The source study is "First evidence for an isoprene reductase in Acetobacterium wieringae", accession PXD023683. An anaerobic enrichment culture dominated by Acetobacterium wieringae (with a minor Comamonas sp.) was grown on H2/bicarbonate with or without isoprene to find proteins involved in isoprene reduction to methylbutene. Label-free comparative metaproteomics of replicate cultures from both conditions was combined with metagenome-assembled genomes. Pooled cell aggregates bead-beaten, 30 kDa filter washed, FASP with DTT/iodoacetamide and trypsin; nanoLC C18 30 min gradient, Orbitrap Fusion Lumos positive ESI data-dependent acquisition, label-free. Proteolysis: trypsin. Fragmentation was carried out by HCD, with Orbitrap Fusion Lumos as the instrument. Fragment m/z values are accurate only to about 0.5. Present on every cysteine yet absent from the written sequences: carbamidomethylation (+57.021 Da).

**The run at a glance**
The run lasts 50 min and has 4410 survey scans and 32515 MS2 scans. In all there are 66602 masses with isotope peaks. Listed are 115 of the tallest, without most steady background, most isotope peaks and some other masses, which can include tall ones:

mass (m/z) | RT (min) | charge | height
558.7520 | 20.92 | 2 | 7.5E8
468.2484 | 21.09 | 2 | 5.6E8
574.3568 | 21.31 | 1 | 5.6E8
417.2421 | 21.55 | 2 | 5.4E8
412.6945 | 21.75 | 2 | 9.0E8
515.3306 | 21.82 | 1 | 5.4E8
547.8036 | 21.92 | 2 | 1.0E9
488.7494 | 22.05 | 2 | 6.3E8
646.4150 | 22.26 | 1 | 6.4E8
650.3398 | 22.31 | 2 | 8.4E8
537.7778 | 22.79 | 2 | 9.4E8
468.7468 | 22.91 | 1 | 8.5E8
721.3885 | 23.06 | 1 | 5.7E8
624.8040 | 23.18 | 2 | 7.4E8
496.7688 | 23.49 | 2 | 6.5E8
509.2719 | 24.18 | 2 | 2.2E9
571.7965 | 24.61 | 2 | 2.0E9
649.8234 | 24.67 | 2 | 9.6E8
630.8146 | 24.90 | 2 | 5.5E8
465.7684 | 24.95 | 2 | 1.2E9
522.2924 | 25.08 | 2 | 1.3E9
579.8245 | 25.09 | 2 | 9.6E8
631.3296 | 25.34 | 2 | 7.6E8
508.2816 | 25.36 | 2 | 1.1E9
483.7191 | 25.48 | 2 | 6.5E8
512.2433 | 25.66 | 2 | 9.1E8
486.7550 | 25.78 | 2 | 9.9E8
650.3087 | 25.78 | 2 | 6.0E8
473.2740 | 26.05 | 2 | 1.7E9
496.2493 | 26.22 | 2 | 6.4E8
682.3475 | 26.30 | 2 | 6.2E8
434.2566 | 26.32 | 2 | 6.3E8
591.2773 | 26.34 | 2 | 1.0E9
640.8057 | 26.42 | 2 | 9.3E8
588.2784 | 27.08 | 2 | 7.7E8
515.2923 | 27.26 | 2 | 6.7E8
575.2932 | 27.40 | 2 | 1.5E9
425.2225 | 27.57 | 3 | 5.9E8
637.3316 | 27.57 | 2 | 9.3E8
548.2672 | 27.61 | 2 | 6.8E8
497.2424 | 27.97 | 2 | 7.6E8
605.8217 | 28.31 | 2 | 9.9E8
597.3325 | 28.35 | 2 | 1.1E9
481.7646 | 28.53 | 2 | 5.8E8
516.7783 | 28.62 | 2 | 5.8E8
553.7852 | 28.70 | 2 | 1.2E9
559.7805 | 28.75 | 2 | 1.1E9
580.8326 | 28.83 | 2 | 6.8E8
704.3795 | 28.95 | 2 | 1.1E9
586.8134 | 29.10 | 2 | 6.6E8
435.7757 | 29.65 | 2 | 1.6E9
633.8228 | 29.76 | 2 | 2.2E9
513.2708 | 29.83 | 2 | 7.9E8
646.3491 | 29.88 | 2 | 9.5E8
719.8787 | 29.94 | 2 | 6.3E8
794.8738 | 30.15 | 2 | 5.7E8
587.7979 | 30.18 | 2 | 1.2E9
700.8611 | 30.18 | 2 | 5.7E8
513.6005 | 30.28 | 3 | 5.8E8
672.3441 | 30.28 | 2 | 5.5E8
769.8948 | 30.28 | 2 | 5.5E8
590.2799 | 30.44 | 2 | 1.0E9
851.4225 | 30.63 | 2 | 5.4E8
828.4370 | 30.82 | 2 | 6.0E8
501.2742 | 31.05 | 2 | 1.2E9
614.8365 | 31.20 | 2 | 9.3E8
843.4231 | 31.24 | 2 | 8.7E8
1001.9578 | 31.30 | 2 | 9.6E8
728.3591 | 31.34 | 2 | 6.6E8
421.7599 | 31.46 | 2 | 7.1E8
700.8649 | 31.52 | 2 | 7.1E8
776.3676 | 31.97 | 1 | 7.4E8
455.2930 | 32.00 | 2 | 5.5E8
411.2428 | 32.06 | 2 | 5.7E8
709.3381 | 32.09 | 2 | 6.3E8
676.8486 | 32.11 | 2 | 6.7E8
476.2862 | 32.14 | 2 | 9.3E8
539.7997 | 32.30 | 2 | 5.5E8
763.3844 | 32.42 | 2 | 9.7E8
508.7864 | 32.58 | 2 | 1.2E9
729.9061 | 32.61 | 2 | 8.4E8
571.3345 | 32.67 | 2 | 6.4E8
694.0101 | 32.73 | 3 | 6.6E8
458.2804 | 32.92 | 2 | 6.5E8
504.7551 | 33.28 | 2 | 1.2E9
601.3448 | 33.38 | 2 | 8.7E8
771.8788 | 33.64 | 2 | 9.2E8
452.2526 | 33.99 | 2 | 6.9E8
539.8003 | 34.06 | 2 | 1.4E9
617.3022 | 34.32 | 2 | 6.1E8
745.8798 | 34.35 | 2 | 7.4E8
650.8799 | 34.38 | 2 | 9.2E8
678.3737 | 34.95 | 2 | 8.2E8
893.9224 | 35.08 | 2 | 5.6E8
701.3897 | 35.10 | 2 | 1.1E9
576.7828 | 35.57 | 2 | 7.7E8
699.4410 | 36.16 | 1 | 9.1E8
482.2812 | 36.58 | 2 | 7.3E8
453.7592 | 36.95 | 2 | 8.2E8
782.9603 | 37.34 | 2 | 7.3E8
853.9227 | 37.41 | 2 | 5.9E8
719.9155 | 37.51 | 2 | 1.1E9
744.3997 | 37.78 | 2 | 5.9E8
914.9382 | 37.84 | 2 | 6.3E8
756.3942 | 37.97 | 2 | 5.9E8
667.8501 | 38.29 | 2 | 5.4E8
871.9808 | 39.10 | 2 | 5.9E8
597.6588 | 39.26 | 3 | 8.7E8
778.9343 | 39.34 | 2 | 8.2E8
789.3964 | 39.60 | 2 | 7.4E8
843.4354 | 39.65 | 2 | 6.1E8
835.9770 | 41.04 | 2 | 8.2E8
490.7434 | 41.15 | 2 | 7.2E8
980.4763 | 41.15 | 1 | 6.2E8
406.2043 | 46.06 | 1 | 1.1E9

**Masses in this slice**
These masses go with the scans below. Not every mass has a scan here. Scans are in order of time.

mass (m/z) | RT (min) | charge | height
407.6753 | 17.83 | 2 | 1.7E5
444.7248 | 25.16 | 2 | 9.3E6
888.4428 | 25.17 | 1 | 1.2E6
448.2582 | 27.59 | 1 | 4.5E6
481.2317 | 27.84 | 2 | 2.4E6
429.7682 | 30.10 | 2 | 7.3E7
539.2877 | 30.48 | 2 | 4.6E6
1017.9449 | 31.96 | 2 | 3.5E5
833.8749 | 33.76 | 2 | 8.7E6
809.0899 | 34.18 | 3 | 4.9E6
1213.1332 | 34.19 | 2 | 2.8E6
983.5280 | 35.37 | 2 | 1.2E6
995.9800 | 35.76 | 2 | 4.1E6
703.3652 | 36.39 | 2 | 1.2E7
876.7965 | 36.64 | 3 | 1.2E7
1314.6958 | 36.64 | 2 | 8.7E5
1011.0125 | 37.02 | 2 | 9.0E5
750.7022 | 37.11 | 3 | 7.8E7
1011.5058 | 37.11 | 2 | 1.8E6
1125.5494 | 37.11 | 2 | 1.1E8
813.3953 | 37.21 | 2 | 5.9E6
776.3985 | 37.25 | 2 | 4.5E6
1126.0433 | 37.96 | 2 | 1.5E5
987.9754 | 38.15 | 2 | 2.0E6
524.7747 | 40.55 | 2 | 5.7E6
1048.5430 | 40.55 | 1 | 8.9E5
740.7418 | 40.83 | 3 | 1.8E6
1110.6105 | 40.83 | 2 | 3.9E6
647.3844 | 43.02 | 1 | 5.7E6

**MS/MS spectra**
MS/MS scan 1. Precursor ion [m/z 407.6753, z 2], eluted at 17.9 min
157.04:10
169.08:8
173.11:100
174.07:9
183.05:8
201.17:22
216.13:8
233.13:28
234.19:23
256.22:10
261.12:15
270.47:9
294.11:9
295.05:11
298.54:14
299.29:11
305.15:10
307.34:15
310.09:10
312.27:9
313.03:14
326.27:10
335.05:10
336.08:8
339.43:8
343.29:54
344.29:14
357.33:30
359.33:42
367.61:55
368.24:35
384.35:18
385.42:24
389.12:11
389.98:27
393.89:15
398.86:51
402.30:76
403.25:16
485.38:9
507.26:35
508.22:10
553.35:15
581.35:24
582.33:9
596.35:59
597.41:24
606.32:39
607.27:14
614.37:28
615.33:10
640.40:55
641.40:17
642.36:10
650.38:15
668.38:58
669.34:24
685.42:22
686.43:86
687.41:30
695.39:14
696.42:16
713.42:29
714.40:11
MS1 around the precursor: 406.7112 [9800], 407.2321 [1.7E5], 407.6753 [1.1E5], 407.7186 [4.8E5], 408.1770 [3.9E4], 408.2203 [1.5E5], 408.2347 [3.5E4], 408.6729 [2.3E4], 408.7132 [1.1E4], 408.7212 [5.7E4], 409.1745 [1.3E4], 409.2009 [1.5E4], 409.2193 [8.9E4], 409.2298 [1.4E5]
Peak labels: none made
Proposed sequence: no reliable match

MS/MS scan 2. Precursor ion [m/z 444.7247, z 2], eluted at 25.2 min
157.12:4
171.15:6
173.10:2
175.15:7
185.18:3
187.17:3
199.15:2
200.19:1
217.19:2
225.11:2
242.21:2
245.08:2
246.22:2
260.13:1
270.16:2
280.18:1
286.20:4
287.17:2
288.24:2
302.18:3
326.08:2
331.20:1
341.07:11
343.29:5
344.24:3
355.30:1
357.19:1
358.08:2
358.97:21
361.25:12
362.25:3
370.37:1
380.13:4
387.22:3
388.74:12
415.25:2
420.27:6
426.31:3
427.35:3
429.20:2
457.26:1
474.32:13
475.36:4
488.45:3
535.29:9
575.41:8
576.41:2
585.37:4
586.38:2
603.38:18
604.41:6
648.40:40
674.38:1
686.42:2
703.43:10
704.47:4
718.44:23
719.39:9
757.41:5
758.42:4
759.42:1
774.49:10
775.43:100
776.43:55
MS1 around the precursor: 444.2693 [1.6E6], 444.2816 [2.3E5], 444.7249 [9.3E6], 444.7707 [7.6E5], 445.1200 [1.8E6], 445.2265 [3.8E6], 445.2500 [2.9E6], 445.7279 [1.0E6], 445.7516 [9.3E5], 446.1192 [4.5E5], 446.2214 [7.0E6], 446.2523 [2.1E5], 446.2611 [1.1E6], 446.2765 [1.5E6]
Peak labels:
| m/z | ion |
|---|---|
| 175.15 | y1 +R |
| 361.25 | y3 +GE |
| 474.32 | y4 +L |
| 603.38 | y5 +E |
| 302.18 | y5 2+ |
| 718.44 | y6 +D |
| 775.43 | y7 +G |
| 171.15 | b2 +IG |
| 415.25 | b4 +DE |
| 157.12 | y1-H2O |
| 343.29 | y3-H2O |
| 757.41 | y7-H2O |
| 387.22 | a4 |
| 362.25 | y3 isotope |
| 475.36 | y4 isotope |
| 604.41 | y5 isotope |
| 719.39 | y6 isotope |
| 776.43 | y7 isotope |
Proposed sequence: IGDELGER (confident, 99%)

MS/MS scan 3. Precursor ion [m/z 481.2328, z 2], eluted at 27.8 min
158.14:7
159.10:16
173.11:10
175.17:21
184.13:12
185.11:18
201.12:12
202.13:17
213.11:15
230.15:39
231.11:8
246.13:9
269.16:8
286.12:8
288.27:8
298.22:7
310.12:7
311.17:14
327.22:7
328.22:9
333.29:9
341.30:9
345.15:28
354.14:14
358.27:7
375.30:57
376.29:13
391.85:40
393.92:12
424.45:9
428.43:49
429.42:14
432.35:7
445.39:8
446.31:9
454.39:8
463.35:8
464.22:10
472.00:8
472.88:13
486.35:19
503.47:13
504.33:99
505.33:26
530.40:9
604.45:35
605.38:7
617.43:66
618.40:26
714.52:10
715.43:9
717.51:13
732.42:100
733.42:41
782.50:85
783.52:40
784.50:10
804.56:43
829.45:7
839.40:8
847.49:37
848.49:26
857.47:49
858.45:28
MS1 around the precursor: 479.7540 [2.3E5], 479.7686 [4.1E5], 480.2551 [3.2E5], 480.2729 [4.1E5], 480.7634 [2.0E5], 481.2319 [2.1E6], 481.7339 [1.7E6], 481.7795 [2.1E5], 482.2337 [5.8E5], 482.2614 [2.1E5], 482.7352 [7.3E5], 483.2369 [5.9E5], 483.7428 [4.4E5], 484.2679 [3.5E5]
Peak labels:
| m/z | ion |
|---|---|
| 175.17 | y1 +R |
| 288.27 | y2 +L |
| 375.30 | y3 +S |
| 504.33 | y4 +E |
| 617.43 | y5 +L |
| 732.42 | y6 +D |
| 847.49 | y7 +D |
| 424.45 | y7 2+ |
| 230.15 | b2 +ND |
| 345.15 | b3 +D |
| 158.14 | y1-NH3 |
| 358.27 | y3-NH3 |
| 486.35 | y4-H2O |
| 829.45 | y7-H2O |
| 213.11 | b2-NH3 |
| 327.22 | b3-H2O |
| 328.22 | b3-NH3 |
| 202.13 | a2 |
| 376.29 | y3 isotope |
| 505.33 | y4 isotope |
| 618.40 | y5 isotope |
| 733.42 | y6 isotope |
Proposed sequence: NDDLESLR (confident, 99%)

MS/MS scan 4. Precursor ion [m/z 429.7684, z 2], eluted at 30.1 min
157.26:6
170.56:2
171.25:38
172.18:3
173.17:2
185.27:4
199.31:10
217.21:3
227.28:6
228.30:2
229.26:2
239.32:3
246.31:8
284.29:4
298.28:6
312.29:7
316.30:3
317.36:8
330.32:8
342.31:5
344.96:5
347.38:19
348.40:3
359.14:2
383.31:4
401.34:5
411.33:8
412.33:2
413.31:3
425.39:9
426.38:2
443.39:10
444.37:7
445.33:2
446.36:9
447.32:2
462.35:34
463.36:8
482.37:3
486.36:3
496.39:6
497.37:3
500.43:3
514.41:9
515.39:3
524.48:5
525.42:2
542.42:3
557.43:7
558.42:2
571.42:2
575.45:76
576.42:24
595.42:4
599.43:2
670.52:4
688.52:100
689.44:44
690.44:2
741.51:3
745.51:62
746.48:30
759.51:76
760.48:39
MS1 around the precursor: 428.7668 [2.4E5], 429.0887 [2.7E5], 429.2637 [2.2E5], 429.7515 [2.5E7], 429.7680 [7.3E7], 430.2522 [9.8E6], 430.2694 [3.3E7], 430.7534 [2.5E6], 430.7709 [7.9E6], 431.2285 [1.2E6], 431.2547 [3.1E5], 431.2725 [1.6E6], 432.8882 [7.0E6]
Peak labels:
| m/z | ion |
|---|---|
| 246.31 | y2 +VK |
| 347.38 | y3 +T |
| 462.35 | y4 +D |
| 575.45 | y5 +I |
| 688.52 | y6 +I |
| 759.51 | y7 +A |
| 171.25 | b2 +VA |
| 284.29 | b3 +I |
| 229.26 | y2-NH3 |
| 330.32 | y3-NH3 |
| 557.43 | y5-H2O |
| 670.52 | y6-H2O |
| 741.51 | y7-H2O |
| 595.42 | b6-H2O |
| 463.36 | y4 isotope |
| 576.42 | y5 isotope |
| 689.44 | y6 isotope |
| 760.48 | y7 isotope |
Proposed sequence: VAIIDTVK (fairly confident, 95%)

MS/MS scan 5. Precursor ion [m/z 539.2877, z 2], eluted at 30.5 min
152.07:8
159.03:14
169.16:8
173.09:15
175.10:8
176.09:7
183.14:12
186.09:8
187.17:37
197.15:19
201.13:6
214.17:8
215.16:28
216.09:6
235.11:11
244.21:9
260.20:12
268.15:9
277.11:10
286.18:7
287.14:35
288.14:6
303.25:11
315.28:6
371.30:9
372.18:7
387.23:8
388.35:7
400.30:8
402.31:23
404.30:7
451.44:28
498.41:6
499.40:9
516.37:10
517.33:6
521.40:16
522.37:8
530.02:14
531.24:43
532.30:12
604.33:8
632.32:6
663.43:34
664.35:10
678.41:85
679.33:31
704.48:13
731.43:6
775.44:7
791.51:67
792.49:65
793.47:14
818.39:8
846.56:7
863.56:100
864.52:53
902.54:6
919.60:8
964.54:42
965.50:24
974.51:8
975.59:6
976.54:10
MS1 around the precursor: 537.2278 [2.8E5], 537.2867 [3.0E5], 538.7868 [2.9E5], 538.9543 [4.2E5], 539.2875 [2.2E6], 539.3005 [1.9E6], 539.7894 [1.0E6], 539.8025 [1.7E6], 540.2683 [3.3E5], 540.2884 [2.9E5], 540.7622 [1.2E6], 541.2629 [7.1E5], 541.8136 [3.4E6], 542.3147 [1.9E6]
Peak labels:
| m/z | ion |
|---|---|
| 175.10 | y1 +R |
| 303.25 | y2 +Q |
| 402.31 | y3 +V |
| 531.24 | y4 +E |
| 678.41 | y5 +F |
| 791.51 | y6 +L |
| 919.60 | y7 +Q |
| 976.54 | y8 +G |
| 159.03 | b2 +TG |
| 287.14 | b3 +Q |
| 400.30 | b4 +L |
| 775.44 | b7 +FEV |
| 286.18 | y2-NH3 |
| 387.23 | y6-H2O 2+ |
| 902.54 | y7-NH3 |
| 451.44 | y7-H2O 2+ |
| 532.30 | y4 isotope |
| 679.33 | y5 isotope |
Proposed sequence: TGQLFEVQR (confident, 99%)

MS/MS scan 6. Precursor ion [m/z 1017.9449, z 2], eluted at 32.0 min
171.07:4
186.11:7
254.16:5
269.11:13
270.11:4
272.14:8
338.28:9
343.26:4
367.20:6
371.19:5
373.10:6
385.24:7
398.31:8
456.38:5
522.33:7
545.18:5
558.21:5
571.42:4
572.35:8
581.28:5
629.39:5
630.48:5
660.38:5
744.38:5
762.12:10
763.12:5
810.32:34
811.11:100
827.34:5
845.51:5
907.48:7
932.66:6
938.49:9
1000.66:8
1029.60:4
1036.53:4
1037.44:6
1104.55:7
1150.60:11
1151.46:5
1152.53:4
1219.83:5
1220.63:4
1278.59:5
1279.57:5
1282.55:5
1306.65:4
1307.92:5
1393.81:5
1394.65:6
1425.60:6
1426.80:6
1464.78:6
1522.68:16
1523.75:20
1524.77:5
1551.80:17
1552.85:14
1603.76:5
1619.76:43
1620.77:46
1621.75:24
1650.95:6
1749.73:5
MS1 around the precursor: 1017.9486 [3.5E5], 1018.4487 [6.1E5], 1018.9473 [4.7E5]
Peak labels:
| m/z | ion |
|---|---|
| 338.28 | y2 +YR |
| 581.28 | y4 +NE |
| 744.38 | y5 +Y |
| 907.48 | y6 +Y |
| 1036.53 | y7 +E |
| 1150.60 | y8 +N |
| 1278.59 | y9 +Q |
| 1425.60 | y10 +F |
| 1522.68 | y11 +P |
| 762.12 | y11 2+ |
| 1619.76 | y12 +P |
| 810.32 | y12 2+ |
| 186.11 | b2 +NA |
| 269.11 | b3-H2O |
| 398.31 | b4-H2O |
| 1551.80 | b13-NH3 |
| 1151.46 | y8 isotope |
| 1279.57 | y9 isotope |
| 1552.85 | b13-NH3 isotope |
| 1620.77 | y12 isotope |
Proposed sequence: NATEPPFQNEYYNEYR (confident, 99%)

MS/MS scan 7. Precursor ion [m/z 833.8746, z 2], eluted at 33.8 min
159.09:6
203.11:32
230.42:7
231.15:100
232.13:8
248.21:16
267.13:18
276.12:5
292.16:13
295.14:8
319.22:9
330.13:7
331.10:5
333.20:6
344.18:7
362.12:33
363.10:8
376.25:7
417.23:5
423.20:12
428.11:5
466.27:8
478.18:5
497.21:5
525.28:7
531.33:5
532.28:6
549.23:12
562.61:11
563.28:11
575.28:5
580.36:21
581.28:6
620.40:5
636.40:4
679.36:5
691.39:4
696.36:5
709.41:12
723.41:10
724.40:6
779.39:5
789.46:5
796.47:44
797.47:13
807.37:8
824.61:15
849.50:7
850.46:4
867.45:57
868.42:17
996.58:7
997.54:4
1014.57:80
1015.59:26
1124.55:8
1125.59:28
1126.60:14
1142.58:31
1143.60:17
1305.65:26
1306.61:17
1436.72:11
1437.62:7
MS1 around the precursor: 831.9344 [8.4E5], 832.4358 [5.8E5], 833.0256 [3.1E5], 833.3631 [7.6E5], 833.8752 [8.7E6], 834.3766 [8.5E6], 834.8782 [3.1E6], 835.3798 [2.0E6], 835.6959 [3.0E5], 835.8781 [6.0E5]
Peak labels:
| m/z | ion |
|---|---|
| 248.21 | y2 +TK |
| 319.22 | y3 +A |
| 466.27 | y4 +F |
| 580.36 | y5 +N |
| 709.41 | y6 +E |
| 796.47 | y7 +S |
| 867.45 | y8 +A |
| 1014.57 | y9 +F |
| 1142.58 | y10 +Q |
| 1305.65 | y11 +Y |
| 1436.72 | y12 +M |
| 231.15 | b2 +TE |
| 362.12 | b3 +M |
| 525.28 | b4 +Y |
| 563.28 | y5-NH3 |
| 691.39 | y6-H2O |
| 779.39 | y7-NH3 |
| 849.50 | y8-H2O |
| 996.58 | y9-H2O |
| 1124.55 | y10-H2O |
| 1125.59 | y10-NH3 |
| 344.18 | b3-H2O |
| 636.40 | b5-NH3 |
| 203.11 | a2 |
| 497.21 | a4 |
| 363.10 | b3 isotope |
| 581.28 | y5 isotope |
| 797.47 | y7 isotope |
| 868.42 | y8 isotope |
| 1015.59 | y9 isotope |
| 1126.60 | y10-NH3 isotope |
| 1143.60 | y10 isotope |
| 1306.61 | y11 isotope |
| 1437.62 | y12 isotope |
Proposed sequence: TEMYQFASENFATK (confident, 99%)

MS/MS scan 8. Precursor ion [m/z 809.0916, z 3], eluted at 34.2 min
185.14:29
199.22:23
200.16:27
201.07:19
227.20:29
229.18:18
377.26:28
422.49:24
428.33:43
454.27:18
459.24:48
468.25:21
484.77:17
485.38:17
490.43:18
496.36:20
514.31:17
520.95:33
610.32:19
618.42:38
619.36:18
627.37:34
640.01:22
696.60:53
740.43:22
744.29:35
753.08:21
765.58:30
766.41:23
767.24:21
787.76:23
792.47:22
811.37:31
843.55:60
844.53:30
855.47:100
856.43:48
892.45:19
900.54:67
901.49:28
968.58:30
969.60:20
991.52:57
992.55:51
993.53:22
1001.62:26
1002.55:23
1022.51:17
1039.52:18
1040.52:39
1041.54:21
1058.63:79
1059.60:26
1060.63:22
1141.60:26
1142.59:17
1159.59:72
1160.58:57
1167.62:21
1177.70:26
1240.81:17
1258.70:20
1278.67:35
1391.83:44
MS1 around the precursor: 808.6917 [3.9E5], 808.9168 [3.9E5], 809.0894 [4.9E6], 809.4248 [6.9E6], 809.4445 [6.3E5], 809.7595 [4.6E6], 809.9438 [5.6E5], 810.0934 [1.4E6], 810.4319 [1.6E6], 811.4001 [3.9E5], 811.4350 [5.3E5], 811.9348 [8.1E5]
Peak labels:
| m/z | ion |
|---|---|
| 377.26 | y3 +TEK |
| 490.43 | y4 +I |
| 618.42 | y6 +GA |
| 843.55 | y8 +PQ |
| 422.49 | y8 2+ |
| 900.54 | y9 +G |
| 1001.62 | y10 +T |
| 1058.63 | y11 +G |
| 1159.59 | y12 +T |
| 1258.70 | y13 +V |
| 185.14 | b2 +IA |
| 627.37 | b6 |
| 740.43 | b7 +I |
| 855.47 | b8 +D |
| 484.77 | b9 2+ +L |
| 1039.52 | b10 +A |
| 1167.62 | b11 +Q |
| 1141.60 | y12-H2O |
| 496.36 | b5-NH3 |
| 610.32 | b6-NH3 |
| 1022.51 | b10-NH3 |
| 968.58 | b9 or b20 2+ |
| 619.36 | y6 isotope |
| 844.53 | y8 isotope |
| 856.43 | b8 isotope |
| 901.49 | y9 isotope |
| 1059.60 | y11 isotope |
| 1142.59 | y12-H2O isotope |
| 1160.58 | y12 isotope |
Proposed sequence: IAAEQNIDLAQVTGTGPQGAITEK (confident, 99%)

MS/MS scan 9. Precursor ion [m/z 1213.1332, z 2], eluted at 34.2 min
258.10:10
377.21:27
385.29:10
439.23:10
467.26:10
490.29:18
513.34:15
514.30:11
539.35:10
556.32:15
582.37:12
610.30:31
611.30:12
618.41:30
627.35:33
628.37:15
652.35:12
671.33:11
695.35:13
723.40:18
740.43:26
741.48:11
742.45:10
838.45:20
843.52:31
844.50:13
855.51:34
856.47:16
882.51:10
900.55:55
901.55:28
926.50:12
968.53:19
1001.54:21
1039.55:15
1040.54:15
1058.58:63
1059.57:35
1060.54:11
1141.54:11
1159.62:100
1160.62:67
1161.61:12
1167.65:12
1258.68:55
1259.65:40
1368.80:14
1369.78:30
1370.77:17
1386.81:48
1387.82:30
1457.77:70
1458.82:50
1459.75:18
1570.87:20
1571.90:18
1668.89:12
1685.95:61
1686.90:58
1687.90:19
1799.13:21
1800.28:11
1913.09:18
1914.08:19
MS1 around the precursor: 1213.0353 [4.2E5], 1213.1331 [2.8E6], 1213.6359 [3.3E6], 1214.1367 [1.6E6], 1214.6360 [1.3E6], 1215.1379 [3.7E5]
Same neutral mass as scan 8, at another charge and at about the same time. Recurring here: scan 8's y4, y6, y8, y9, y10, y11, y12 and y13.
Peak labels:
| m/z | ion |
|---|---|
| 377.21 | y3 +TEK |
| 490.29 | y4 +I |
| 618.41 | y6 +GA |
| 843.52 | y8 +PQ |
| 900.55 | y9 +G |
| 1001.54 | y10 +T |
| 1058.58 | y11 +G |
| 1159.62 | y12 +T |
| 1258.68 | y13 +V |
| 1386.81 | y14 +Q |
| 1457.77 | y15 +A |
| 1570.87 | y16 +L |
| 1685.95 | y17 +D |
| 1799.13 | y18 +I |
| 1913.09 | y19 +N |
| 385.29 | b4 |
| 513.34 | b5 +Q |
| 627.35 | b6 +N |
| 740.43 | b7 +I |
| 855.51 | b8 +D |
| 968.53 | b9 +L |
| 1039.55 | b10 +A |
| 1167.65 | b11 +Q |
| 258.10 | y2-H2O |
| 882.51 | y9-H2O |
| 1040.54 | y11-H2O |
| 1141.54 | y12-H2O |
| 1368.80 | y14-H2O |
| 1369.78 | y14-NH3 |
| 1668.89 | y17-NH3 |
| 610.30 | b6-NH3 |
| 723.40 | b7-NH3 |
| 838.45 | b8-NH3 |
| 611.30 | b6-NH3 isotope |
| 628.37 | b6 isotope |
| 741.48 | b7 isotope |
| 844.50 | y8 isotope |
| 856.47 | b8 isotope |
| 901.55 | y9 isotope |
| 1059.57 | y11 isotope |
| 1160.62 | y12 isotope |
| 1259.65 | y13 isotope |
| 1370.77 | y14-NH3 isotope |
| 1387.82 | y14 isotope |
| 1458.82 | y15 isotope |
| 1571.90 | y16 isotope |
| 1686.90 | y17 isotope |
| 1800.28 | y18 isotope |
| 1914.08 | y19 isotope |
Proposed sequence: IAAEQNIDLAQVTGTGPQGAITEK (confident, 99%)

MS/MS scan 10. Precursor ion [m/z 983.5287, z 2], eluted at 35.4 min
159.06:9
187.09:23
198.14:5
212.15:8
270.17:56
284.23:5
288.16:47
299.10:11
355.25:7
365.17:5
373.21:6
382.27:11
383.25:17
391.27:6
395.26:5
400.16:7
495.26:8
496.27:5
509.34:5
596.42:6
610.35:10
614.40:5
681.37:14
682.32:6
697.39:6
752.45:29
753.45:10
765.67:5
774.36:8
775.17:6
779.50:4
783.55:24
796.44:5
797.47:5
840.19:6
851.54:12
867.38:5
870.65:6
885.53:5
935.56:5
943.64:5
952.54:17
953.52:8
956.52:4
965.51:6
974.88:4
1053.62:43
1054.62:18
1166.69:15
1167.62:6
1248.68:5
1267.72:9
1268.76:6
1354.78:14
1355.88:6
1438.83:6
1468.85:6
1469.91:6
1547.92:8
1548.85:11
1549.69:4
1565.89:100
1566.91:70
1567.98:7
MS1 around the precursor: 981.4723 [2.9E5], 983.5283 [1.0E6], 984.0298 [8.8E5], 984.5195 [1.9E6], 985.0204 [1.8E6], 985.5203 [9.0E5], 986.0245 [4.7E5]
Peak labels:
| m/z | ion |
|---|---|
| 395.26 | y3 +TFK |
| 509.34 | y4 +N |
| 610.35 | y5 +T |
| 752.45 | y7 +AA |
| 851.54 | y8 +V |
| 952.54 | y9 +T |
| 1053.62 | y10 +T |
| 1166.69 | y11 +I |
| 1267.72 | y12 +T |
| 1354.78 | y13 +S |
| 1468.85 | y14 +N |
| 1565.89 | y15 +P |
| 840.19 | y16 2+ +I |
| 187.09 | b2 +SV |
| 288.16 | b3 +T |
| 935.56 | y9-NH3 |
| 1547.92 | y15-H2O |
| 1548.85 | y15-NH3 |
| 270.17 | b3-H2O |
| 383.25 | b4-H2O |
| 159.06 | a2 |
| 373.21 | a4 |
| 885.53 | a9 |
| 681.37 | y6 or b7-H2O |
| 783.55 | y15 2+ or b8-NH3 |
| 753.45 | y7 isotope |
| 953.52 | y9 isotope |
| 1054.62 | y10 isotope |
| 1167.62 | y11 isotope |
| 1355.88 | y13 isotope |
| 1469.91 | y14 isotope |
| 1549.69 | y15-NH3 isotope |
| 1566.91 | y15 isotope |
Proposed sequence: SVTIPNSTITTVAATNTFK (confident, 99%)

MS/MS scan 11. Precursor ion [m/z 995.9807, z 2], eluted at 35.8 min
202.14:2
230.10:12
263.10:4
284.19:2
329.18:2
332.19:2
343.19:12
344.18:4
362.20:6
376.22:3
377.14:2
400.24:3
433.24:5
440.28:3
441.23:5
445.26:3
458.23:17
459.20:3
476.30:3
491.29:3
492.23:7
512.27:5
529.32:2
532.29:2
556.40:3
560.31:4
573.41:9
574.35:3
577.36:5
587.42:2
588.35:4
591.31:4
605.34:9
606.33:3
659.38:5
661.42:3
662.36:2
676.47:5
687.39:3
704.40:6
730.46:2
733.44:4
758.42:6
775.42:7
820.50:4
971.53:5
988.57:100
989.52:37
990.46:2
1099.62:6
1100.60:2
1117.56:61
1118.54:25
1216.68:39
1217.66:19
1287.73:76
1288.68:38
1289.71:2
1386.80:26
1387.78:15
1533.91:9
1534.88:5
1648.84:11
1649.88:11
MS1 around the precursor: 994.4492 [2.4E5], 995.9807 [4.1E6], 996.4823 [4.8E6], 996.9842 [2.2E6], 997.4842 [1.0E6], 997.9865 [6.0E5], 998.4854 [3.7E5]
Peak labels:
| m/z | ion |
|---|---|
| 476.30 | y4 |
| 573.41 | y5 +P |
| 733.44 | y6 +C |
| 820.50 | y7 +S |
| 988.57 | y9 +PA |
| 1117.56 | y10 +E |
| 1216.68 | y11 +V |
| 1287.73 | y12 +A |
| 1386.80 | y13 +V |
| 1533.91 | y14 +F |
| 1648.84 | y15 +D |
| 230.10 | b2 +ND |
| 343.19 | b3 +I |
| 458.23 | b4 +D |
| 605.34 | b5 +F |
| 704.40 | b6 +V |
| 775.42 | b7 +A |
| 556.40 | y5-NH3 |
| 971.53 | y9-NH3 |
| 1099.62 | y10-H2O |
| 440.28 | b4-H2O |
| 441.23 | b4-NH3 |
| 587.42 | b5-H2O |
| 588.35 | b5-NH3 |
| 687.39 | b6-NH3 |
| 758.42 | b7-NH3 |
| 202.14 | a2 |
| 577.36 | a5 |
| 676.47 | a6 |
| 459.20 | b4 isotope |
| 574.35 | y5 isotope |
| 606.33 | b5 isotope |
| 989.52 | y9 isotope |
| 1118.54 | y10 isotope |
| 1217.66 | y11 isotope |
| 1288.68 | y12 isotope |
| 1387.78 | y13 isotope |
| 1534.88 | y14 isotope |
| 1649.88 | y15 isotope |
Proposed sequence: NDIDFVAVEPASCPSLTR (confident, 99%)

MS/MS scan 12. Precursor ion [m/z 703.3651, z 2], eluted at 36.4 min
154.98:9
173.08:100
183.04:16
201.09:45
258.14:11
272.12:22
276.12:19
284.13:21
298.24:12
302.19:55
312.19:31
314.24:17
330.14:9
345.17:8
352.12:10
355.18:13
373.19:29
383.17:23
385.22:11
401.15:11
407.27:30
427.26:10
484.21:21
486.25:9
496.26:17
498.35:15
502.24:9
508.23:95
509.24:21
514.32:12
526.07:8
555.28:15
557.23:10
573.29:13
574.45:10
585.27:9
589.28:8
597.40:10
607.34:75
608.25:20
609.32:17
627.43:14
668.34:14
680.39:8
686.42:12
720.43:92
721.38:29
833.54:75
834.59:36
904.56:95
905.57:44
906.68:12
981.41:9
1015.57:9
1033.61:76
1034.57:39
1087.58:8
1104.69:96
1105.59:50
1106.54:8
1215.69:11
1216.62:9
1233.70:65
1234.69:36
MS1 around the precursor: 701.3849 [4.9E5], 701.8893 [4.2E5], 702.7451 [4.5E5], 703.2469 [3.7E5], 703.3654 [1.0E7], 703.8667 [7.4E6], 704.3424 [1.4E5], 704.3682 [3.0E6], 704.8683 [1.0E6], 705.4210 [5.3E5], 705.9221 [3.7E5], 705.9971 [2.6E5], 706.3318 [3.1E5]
Peak labels:
| m/z | ion |
|---|---|
| 276.12 | y2 +EK |
| 407.27 | y3 +M |
| 508.23 | y4 +T |
| 607.34 | y5 +V |
| 720.43 | y6 +L |
| 833.54 | y7 +L |
| 904.56 | y8 +A |
| 1033.61 | y9 +E |
| 1104.69 | y10 +A |
| 1233.70 | y11 +E |
| 173.08 | b2 +TA |
| 302.19 | b3 +E |
| 373.19 | b4 +A |
| 502.24 | b5 +E |
| 573.29 | b6 +A |
| 686.42 | b7 +L |
| 258.14 | y2-H2O |
| 1015.57 | y9-H2O |
| 1087.58 | y10-NH3 |
| 1215.69 | y11-H2O |
| 284.13 | b3-H2O |
| 355.18 | b4-H2O |
| 484.21 | b5-H2O |
| 555.28 | b6-H2O |
| 668.34 | b7-H2O |
| 345.17 | a4 |
| 509.24 | y4 isotope |
| 608.25 | y5 isotope |
| 721.38 | y6 isotope |
| 834.59 | y7 isotope |
| 905.57 | y8 isotope |
| 1034.57 | y9 isotope |
| 1105.59 | y10 isotope |
| 1234.69 | y11 isotope |
Proposed sequence: TAEAEALLVTMEK (confident, 99%)

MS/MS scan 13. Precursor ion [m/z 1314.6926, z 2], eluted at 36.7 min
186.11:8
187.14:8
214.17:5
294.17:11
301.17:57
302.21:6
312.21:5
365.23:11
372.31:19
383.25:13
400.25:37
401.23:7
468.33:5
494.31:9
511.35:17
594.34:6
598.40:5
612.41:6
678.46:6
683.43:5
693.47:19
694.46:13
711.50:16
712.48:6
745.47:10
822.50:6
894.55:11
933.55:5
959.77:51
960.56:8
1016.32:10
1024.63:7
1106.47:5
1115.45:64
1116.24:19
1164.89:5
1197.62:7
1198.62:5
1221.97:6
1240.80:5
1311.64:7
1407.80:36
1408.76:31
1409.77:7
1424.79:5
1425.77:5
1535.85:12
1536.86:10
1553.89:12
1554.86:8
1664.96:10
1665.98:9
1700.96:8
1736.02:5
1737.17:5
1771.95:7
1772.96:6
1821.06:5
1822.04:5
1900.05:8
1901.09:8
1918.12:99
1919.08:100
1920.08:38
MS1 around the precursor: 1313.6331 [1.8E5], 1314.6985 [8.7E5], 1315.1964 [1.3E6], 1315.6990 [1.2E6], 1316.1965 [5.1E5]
Peak labels:
| m/z | ion |
|---|---|
| 365.23 | y3 +FAK |
| 494.31 | y4 +E |
| 678.46 | y6 +AL |
| 894.55 | y8 +SE |
| 1197.62 | y11 +TSD |
| 1407.80 | y13 +PI |
| 1535.85 | y14 +K |
| 1664.96 | y15 +E |
| 1821.06 | y17 +GV |
| 1918.12 | y18 +P |
| 959.77 | y18 2+ |
| 1016.32 | y19 2+ +I |
| 1115.45 | y21 2+ +PT |
| 1164.89 | y22 2+ +V |
| 187.14 | b2 +SV |
| 301.17 | b3 +N |
| 400.25 | b4 +V |
| 598.40 | b6 +PT |
| 711.50 | b7 +I |
| 1822.04 | b18 |
| 1900.05 | y18-H2O |
| 383.25 | b4-NH3 |
| 693.47 | b7-H2O |
| 372.31 | a4 |
| 683.43 | a7 |
| 401.23 | b4 isotope |
| 712.48 | b7 isotope |
| 1198.62 | y11 isotope |
| 1408.76 | y13 isotope |
| 1536.86 | y14 isotope |
| 1665.98 | y15 isotope |
| 1919.08 | y18 isotope |
Proposed sequence: SVNVPTIPGVEKPITSDSEALEFAK (confident, 99%)

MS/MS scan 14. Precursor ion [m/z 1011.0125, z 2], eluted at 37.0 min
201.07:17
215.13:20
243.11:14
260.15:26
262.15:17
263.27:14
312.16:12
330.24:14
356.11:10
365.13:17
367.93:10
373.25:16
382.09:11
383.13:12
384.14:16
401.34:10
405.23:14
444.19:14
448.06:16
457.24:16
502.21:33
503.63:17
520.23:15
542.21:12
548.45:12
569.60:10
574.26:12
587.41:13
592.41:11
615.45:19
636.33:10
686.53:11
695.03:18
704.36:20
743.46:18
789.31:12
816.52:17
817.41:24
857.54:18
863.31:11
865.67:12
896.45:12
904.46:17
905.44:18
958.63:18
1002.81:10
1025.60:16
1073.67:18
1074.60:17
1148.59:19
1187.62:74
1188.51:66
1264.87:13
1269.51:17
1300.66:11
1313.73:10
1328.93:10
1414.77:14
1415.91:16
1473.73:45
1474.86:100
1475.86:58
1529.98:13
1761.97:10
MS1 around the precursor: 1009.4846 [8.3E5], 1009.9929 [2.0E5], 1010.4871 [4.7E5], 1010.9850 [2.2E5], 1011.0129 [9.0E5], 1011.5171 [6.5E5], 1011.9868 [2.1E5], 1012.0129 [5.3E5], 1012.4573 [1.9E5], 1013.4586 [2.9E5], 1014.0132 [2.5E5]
Peak labels:
| m/z | ion |
|---|---|
| 260.15 | y2 +LK |
| 373.25 | y3 +I |
| 502.21 | y4 +E |
| 615.45 | y5 +L |
| 686.53 | y6 +A |
| 743.46 | y7 +G |
| 857.54 | y8 +N |
| 958.63 | y9 +T |
| 1073.67 | y10 +D |
| 1187.62 | y11 +N |
| 1300.66 | y12 +I |
| 1414.77 | y13 +N |
| 243.11 | b2 +EL |
| 330.24 | b3 +S |
| 312.16 | b3-H2O |
| 704.36 | b6-NH3 |
| 817.41 | b7-NH3 |
| 215.13 | a2 |
| 1761.97 | b16 or y16-NH3 |
| 1188.51 | y11 isotope |
Proposed sequence: ELSYNNINDTNGALEILK (confident, 99%)

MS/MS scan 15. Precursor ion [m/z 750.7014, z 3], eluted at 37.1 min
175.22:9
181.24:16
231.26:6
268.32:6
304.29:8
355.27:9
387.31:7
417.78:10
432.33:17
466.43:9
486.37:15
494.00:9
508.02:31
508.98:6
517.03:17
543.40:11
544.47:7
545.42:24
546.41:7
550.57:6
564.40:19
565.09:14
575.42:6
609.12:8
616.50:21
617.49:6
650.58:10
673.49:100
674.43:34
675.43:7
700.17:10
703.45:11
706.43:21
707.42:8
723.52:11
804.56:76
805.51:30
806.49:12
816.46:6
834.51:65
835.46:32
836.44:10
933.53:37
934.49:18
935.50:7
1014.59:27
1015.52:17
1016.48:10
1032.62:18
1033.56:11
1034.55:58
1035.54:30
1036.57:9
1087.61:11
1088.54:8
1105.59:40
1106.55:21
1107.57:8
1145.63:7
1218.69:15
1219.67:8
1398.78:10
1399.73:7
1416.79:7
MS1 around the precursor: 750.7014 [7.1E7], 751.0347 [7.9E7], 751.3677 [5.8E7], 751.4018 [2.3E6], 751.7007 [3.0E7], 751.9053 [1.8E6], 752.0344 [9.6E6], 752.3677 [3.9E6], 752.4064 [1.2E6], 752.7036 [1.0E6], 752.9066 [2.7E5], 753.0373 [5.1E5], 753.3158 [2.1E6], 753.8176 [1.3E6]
Peak labels:
| m/z | ion |
|---|---|
| 175.22 | y1 +R |
| 304.29 | y2 +E |
| 432.33 | y3 +Q |
| 545.42 | y4 +L |
| 616.50 | y5 +A |
| 673.49 | y6 +G |
| 804.56 | y7 +M |
| 933.53 | y8 +E |
| 1034.55 | y9 +T |
| 1105.59 | y10 +A |
| 1218.69 | y11 +L |
| 1416.79 | y13 +PT |
| 387.31 | b4 |
| 486.37 | b5 +V |
| 543.40 | b6 +G |
| 706.43 | b7 +Y |
| 834.51 | b8 +Q |
| 417.78 | b8 2+ |
| 466.43 | b9 2+ +P |
| 1032.62 | b10 +T |
| 517.03 | b10 2+ |
| 1145.63 | b11 +L |
| 609.12 | b12 2+ +A |
| 1087.61 | y10-H2O |
| 1398.78 | y13-H2O |
| 700.17 | y13-H2O 2+ |
| 816.46 | b8-H2O |
| 1014.59 | b10-H2O |
| 508.02 | b10-H2O 2+ |
| 564.40 | b11-H2O 2+ |
| 650.58 | b13-H2O 2+ |
| 546.41 | y4 isotope |
| 617.49 | y5 isotope |
| 674.43 | y6 isotope |
| 707.42 | b7 isotope |
| 805.51 | y7 isotope |
| 835.46 | b8 isotope |
| 934.49 | y8 isotope |
| 1015.52 | b10-H2O isotope |
| 1033.56 | b10 isotope |
| 1035.54 | y9 isotope |
| 1088.54 | y10-H2O isotope |
| 1106.55 | y10 isotope |
| 1219.67 | y11 isotope |
| 1399.73 | y13-H2O isotope |
Proposed sequence: MPSAVGYQPTLATEMGALQER (confident, 99%)

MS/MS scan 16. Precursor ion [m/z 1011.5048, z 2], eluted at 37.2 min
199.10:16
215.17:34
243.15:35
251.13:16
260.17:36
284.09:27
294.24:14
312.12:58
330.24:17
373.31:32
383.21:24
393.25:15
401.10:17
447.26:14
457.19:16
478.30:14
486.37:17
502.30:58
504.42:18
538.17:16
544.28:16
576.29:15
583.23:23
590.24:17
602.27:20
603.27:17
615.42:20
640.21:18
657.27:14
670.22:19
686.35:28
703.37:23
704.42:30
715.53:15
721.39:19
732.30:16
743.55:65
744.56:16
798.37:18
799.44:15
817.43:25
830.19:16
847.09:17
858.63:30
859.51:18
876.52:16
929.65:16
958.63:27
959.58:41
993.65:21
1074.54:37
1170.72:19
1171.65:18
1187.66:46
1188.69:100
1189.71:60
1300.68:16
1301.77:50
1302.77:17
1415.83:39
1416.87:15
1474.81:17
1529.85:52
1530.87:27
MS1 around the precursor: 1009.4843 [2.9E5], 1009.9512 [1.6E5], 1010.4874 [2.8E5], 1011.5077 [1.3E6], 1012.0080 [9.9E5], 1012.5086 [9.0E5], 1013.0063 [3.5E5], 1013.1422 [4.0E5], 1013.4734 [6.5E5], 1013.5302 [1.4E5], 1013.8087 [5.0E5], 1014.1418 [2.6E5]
Against scan 14, this peptide measures about 0.98 Da heavier. The peaks in common include scan 14's b2, b3, y2, y3, y4, y5, y6 and y7.
Peak labels:
| m/z | ion |
|---|---|
| 260.17 | y2 +LK |
| 373.31 | y3 +I |
| 502.30 | y4 +E |
| 615.42 | y5 +L |
| 686.35 | y6 +A |
| 743.55 | y7 +G |
| 858.63 | y8 +N(+0.98) |
| 959.58 | y9 +T |
| 1074.54 | y10 +D |
| 1188.69 | y11 +N |
| 1301.77 | y12 +I |
| 1415.83 | y13 +N |
| 1529.85 | y14 +N |
| 847.09 | y15 2+ +Y |
| 243.15 | b2 +EL |
| 330.24 | b3 +S |
| 721.39 | b6 +YNN |
| 312.12 | b3-H2O |
| 590.24 | b5-NH3 |
| 703.37 | b6-H2O |
| 704.42 | b6-NH3 |
| 817.43 | b7-NH3 |
| 215.17 | a2 |
| 744.56 | y7 isotope |
| 859.51 | y8 isotope |
| 1189.71 | y11 isotope |
| 1302.77 | y12 isotope |
| 1416.87 | y13 isotope |
| 1530.87 | y14 isotope |
Proposed sequence: ELSYNNINDTN(+0.98)GALEILK (confident, 98%)

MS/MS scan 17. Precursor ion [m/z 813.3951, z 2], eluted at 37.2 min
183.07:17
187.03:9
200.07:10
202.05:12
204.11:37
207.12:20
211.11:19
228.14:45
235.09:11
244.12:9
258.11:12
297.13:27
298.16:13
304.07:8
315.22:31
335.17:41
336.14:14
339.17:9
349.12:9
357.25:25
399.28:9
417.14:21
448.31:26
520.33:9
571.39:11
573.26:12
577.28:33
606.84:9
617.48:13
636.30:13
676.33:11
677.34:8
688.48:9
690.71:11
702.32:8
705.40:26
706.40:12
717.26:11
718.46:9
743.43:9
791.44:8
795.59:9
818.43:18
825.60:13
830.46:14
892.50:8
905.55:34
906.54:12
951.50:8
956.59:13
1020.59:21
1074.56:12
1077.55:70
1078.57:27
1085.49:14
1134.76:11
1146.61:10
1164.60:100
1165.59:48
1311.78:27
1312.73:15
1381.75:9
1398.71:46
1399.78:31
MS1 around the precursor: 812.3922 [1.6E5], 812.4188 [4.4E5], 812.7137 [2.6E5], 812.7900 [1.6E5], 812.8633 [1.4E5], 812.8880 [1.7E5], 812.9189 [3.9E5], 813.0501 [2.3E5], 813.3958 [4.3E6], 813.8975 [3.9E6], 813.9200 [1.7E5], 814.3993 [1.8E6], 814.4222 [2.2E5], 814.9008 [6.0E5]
Peak labels:
| m/z | ion |
|---|---|
| 204.11 | y2 +GK |
| 335.17 | y3 +M |
| 448.31 | y4 +L |
| 577.28 | y5 +E |
| 705.40 | y6 +Q |
| 818.43 | y7 +L |
| 905.55 | y8 +S |
| 1020.59 | y9 +D |
| 1077.55 | y10 +G |
| 1164.60 | y11 +S |
| 1311.78 | y12 +F |
| 1398.71 | y13 +S |
| 228.14 | b2 +LN |
| 315.22 | b3 +S |
| 1146.61 | y11-H2O |
| 211.11 | b2-NH3 |
| 297.13 | b3-H2O |
| 791.44 | b8-NH3 |
| 706.40 | y6 isotope |
| 906.54 | y8 isotope |
| 1078.57 | y10 isotope |
| 1165.59 | y11 isotope |
| 1312.73 | y12 isotope |
| 1399.78 | y13 isotope |
Proposed sequence: LNSFSGDSLQELMGK (confident, 99%)

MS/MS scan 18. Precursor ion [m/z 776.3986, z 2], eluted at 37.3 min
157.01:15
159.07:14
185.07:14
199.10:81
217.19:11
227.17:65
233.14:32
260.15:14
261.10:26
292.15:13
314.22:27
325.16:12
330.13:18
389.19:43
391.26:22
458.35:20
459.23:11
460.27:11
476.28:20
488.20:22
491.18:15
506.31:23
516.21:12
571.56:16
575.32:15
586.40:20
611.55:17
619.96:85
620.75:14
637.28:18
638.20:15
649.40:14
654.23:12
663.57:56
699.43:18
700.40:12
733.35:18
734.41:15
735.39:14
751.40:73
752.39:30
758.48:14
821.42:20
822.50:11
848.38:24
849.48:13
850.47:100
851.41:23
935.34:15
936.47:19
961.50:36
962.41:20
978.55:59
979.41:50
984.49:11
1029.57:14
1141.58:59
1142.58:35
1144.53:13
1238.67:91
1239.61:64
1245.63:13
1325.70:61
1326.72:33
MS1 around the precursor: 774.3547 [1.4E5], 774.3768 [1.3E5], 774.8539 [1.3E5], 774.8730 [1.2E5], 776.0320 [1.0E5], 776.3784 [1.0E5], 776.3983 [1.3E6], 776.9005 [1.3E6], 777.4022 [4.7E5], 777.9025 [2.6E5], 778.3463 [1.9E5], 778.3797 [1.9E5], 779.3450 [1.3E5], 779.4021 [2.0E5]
Peak labels:
| m/z | ion |
|---|---|
| 260.15 | y2 +IK |
| 391.26 | y3 +M |
| 506.31 | y4 +D |
| 637.28 | y5 +M |
| 751.40 | y6 +N |
| 850.47 | y7 +V |
| 978.55 | y8 +Q |
| 1141.58 | y9 +Y |
| 571.56 | y9 2+ |
| 1238.67 | y10 +P |
| 619.96 | y10 2+ |
| 1325.70 | y11 +S |
| 663.57 | y11 2+ |
| 227.17 | b2 +LL |
| 314.22 | b3 +S |
| 733.35 | y6-H2O |
| 961.50 | y8-NH3 |
| 1029.57 | b9-NH3 |
| 1144.53 | b10-NH3 |
| 199.10 | a2 |
| 752.39 | y6 isotope |
| 851.41 | y7 isotope |
| 962.41 | y8-NH3 isotope |
| 1142.58 | y9 isotope |
| 1239.61 | y10 isotope |
| 1326.72 | y11 isotope |
Proposed sequence: LLSPYQVNMDMIK (confident, 99%)

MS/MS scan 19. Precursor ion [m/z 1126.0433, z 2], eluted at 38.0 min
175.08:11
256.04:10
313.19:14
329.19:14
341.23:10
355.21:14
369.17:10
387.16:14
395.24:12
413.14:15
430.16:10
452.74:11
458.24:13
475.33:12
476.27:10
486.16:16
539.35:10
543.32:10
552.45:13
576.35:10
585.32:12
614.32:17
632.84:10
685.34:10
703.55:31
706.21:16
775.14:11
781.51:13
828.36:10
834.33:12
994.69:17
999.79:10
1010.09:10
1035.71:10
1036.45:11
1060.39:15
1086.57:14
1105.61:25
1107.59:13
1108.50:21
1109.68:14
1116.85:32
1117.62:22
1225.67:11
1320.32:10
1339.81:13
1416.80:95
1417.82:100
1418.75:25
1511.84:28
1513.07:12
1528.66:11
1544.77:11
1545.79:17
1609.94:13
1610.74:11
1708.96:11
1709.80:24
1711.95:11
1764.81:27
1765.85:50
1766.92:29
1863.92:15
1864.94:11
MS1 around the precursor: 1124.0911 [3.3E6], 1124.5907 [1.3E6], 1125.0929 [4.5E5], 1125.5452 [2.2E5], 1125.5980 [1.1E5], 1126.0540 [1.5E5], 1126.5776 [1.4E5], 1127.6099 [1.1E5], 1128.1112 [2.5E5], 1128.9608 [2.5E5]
Compared with scan 15, the neutral mass is about 0.99 Da heavier. The peaks in common include that scan's b4, b5, b6, b7, b8 and y1.
Peak labels:
| m/z | ion |
|---|---|
| 175.08 | y1 +R |
| 1035.71 | y9 |
| 1417.82 | y13 |
| 1545.79 | y14 +Q |
| 1708.96 | y15 +Y |
| 1765.85 | y16 +G |
| 387.16 | b4 |
| 486.16 | b5 +V |
| 543.32 | b6 +G |
| 706.21 | b7 +Y |
| 834.33 | b8 +Q |
| 1528.66 | y14-NH3 |
| 369.17 | b4-H2O |
| 458.24 | a5 |
| 1116.85 | p-H2O 2+ |
| 1418.75 | y13 isotope |
| 1766.92 | y16 isotope |
Proposed sequence: MPSAVGYQPTLATEMGALQ(+0.98)ER (leaning, 70%); or MPSAVGYQ(+0.98)PTLATEMGALQER (doubtful, 5%)

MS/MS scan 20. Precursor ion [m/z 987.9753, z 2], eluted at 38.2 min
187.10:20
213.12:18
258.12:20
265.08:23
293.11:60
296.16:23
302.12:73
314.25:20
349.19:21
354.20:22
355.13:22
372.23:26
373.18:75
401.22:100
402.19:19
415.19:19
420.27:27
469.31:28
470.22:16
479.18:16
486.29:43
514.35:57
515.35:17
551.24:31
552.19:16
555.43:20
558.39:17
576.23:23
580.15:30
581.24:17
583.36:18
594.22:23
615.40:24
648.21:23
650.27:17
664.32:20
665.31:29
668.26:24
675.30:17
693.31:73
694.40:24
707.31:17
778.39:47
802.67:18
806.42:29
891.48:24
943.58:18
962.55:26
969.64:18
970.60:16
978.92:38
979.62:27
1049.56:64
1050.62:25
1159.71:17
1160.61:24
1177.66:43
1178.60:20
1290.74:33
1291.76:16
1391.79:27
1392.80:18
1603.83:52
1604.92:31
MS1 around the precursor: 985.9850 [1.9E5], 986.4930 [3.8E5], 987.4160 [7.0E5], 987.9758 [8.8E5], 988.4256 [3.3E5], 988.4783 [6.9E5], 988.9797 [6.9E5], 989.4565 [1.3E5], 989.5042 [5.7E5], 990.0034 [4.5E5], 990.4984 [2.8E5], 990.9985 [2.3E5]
Peak labels:
| m/z | ion |
|---|---|
| 349.19 | y3 +SDK |
| 420.27 | y4 +A |
| 551.24 | y5 +M |
| 664.32 | y6 +I |
| 778.39 | y7 +N |
| 891.48 | y8 +L |
| 962.55 | y9 +A |
| 1049.56 | y10 +S |
| 1177.66 | y11 +Q |
| 1290.74 | y12 +L |
| 1391.79 | y13 +T |
| 1603.83 | y15 +PD |
| 802.67 | y15 2+ |
| 258.12 | b2 +QE |
| 372.23 | b3 +N |
| 469.31 | b4 +P |
| 1159.71 | y11-H2O |
| 1160.61 | y11-NH3 |
| 354.20 | b3-H2O |
| 668.26 | b6-NH3 |
| 978.92 | p-H2O 2+ |
| 1050.62 | y10 isotope |
| 1178.60 | y11 isotope |
| 1291.76 | y12 isotope |
| 1392.80 | y13 isotope |
| 1604.92 | y15 isotope |
Proposed sequence: QENPDTLQSALNIMASDK (confident, 99%)

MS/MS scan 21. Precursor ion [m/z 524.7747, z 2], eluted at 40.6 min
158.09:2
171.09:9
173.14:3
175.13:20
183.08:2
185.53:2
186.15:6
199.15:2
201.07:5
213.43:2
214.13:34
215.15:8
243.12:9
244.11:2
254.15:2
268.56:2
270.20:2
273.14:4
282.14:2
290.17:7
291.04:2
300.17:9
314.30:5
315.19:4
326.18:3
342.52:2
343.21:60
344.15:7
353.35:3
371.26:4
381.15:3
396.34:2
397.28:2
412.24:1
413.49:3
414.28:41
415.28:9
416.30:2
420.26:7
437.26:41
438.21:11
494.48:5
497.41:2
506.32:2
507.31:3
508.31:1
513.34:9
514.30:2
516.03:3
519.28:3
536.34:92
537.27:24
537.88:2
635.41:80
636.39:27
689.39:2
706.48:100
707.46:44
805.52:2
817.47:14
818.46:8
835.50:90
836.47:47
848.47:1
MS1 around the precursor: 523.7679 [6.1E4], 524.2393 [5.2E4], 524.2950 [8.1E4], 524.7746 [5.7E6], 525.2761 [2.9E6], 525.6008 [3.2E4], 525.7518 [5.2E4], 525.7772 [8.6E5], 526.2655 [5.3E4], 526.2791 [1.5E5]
Peak labels:
| m/z | ion |
|---|---|
| 175.13 | y1 +R |
| 290.17 | y2 +D |
| 437.26 | y3 +F |
| 536.34 | y4 +V |
| 635.41 | y5 +V |
| 706.48 | y6 +A |
| 835.50 | y7 +E |
| 214.13 | b2 +(+43.01)-GI |
| 343.21 | b3 +E |
| 414.28 | b4 +A |
| 513.34 | b5 +V |
| 273.14 | y2-NH3 |
| 420.26 | y3-NH3 |
| 519.28 | y4-NH3 |
| 817.47 | y7-H2O |
| 186.15 | a2 |
| 415.28 | b4 isotope |
| 438.21 | y3 isotope |
| 514.30 | b5 isotope |
| 537.27 | y4 isotope |
| 636.39 | y5 isotope |
| 707.46 | y6 isotope |
| 836.47 | y7 isotope |
Proposed sequence: (+43.01)-GIEAVVFDR (fairly confident, 85%)

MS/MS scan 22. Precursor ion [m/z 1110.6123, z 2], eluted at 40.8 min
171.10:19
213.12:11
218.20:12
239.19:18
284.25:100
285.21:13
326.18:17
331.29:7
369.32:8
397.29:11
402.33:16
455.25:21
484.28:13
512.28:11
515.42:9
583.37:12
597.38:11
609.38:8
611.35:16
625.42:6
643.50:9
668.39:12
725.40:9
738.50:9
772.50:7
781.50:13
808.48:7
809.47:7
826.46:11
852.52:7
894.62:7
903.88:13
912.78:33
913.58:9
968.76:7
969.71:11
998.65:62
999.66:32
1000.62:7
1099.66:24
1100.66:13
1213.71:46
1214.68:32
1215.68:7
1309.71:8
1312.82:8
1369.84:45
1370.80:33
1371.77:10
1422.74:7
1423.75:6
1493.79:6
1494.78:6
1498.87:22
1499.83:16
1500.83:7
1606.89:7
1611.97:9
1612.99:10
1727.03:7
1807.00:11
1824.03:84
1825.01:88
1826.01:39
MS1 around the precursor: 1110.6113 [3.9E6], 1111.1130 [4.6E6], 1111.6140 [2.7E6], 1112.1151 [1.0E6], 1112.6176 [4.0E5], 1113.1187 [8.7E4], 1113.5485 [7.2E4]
Peak labels:
| m/z | ion |
|---|---|
| 218.20 | y2 +AK |
| 331.29 | y3 +I |
| 402.33 | y4 +A |
| 515.42 | y5 +I |
| 643.50 | y6 +Q |
| 772.50 | y7 +E |
| 998.65 | y9 +PE |
| 1099.66 | y10 +T |
| 1213.71 | y11 +N |
| 1312.82 | y12 +V |
| 1369.84 | y13 +G |
| 1498.87 | y14 +E |
| 1611.97 | y15 +L |
| 1727.03 | y16 +D |
| 1824.03 | y17 +P |
| 912.78 | y17 2+ |
| 171.10 | b2 +GL |
| 284.25 | b3 +L |
| 397.29 | b4 +L |
| 609.38 | b6 +PD |
| 625.42 | y6-H2O |
| 1807.00 | y17-NH3 |
| 369.32 | a4 |
| 999.66 | y9 isotope |
| 1100.66 | y10 isotope |
| 1214.68 | y11 isotope |
| 1370.80 | y13 isotope |
| 1499.83 | y14 isotope |
| 1612.99 | y15 isotope |
| 1825.01 | y17 isotope |
Proposed sequence: GLLLPDLEGVNTPEEQIAIAK (confident, 99%)

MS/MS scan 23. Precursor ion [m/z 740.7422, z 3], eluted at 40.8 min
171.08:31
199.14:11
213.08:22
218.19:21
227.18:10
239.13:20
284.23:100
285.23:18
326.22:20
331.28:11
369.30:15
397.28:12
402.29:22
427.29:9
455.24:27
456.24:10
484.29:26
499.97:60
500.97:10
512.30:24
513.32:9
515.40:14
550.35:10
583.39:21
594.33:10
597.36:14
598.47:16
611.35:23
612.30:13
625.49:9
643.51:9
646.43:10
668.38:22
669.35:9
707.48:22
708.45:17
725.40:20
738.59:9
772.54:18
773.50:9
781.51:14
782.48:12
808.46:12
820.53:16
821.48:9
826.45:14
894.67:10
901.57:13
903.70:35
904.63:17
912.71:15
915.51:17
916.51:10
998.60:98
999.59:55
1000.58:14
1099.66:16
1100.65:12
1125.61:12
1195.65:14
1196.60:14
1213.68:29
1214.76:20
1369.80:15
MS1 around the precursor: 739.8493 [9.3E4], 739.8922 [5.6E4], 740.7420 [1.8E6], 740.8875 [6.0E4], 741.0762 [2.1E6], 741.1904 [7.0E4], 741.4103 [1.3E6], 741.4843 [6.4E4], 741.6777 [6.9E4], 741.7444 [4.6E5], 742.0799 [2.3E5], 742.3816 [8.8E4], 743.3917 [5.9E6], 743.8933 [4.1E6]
Same neutral mass as scan 22, at another charge and at about the same time. Recurring here: that scan's y5, y6, y7, y9, y10, y11, y13 and y17 2+.
Peak labels:
| m/z | ion |
|---|---|
| 218.19 | y2 +AK |
| 331.28 | y3 +I |
| 402.29 | y4 +A |
| 515.40 | y5 +I |
| 643.51 | y6 +Q |
| 772.54 | y7 +E |
| 901.57 | y8 +E |
| 998.60 | y9 +P |
| 499.97 | y9 2+ |
| 1099.66 | y10 +T |
| 550.35 | y10 2+ |
| 1213.68 | y11 +N |
| 1369.80 | y13 +GV |
| 912.71 | y17 2+ |
| 171.08 | b2 +GL |
| 284.23 | b3 +L |
| 397.28 | b4 +L |
| 1195.65 | y11-H2O |
| 1196.60 | y11-NH3 |
| 598.47 | y11-H2O 2+ |
| 903.70 | y17-H2O 2+ |
| 369.30 | a4 |
| 773.50 | y7 isotope |
| 999.59 | y9 isotope |
| 1100.65 | y10 isotope |
| 1214.76 | y11 isotope |
Proposed sequence: GLLLPDLEGVNTPEEQIAIAK (confident, 99%)

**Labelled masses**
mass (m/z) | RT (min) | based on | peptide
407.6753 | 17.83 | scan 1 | not assigned
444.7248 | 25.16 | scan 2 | IGDELGER
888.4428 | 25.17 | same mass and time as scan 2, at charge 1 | IGDELGER
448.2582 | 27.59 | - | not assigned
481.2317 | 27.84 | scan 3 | NDDLESLR
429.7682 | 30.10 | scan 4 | VAIIDTVK
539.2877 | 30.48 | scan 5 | TGQLFEVQR
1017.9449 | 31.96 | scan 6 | NATEPPFQNEYYNEYR
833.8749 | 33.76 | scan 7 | TEMYQFASENFATK
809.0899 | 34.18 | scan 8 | IAAEQNIDLAQVTGTGPQGAITEK
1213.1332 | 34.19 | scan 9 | IAAEQNIDLAQVTGTGPQGAITEK
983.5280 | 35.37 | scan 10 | SVTIPNSTITTVAATNTFK
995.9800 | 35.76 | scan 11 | NDIDFVAVEPASCPSLTR
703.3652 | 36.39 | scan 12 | TAEAEALLVTMEK
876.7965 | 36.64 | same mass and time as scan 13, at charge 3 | SVNVPTIPGVEKPITSDSEALEFAK
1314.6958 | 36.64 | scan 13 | SVNVPTIPGVEKPITSDSEALEFAK
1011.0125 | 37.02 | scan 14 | ELSYNNINDTNGALEILK
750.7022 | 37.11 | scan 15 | MPSAVGYQPTLATEMGALQER
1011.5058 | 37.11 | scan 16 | ELSYNNINDTN(+0.98)GALEILK
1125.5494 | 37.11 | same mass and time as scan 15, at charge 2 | MPSAVGYQPTLATEMGALQER
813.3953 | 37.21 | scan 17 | LNSFSGDSLQELMGK
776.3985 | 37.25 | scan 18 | LLSPYQVNMDMIK
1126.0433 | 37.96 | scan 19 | MPSAVGYQPTLATEMGALQ(+0.98)ER (uncertain)
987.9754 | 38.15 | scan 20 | QENPDTLQSALNIMASDK
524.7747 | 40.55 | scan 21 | (+43.01)-GIEAVVFDR
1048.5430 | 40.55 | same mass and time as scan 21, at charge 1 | (+43.01)-GIEAVVFDR
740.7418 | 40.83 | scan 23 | GLLLPDLEGVNTPEEQIAIAK
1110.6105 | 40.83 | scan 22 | GLLLPDLEGVNTPEEQIAIAK
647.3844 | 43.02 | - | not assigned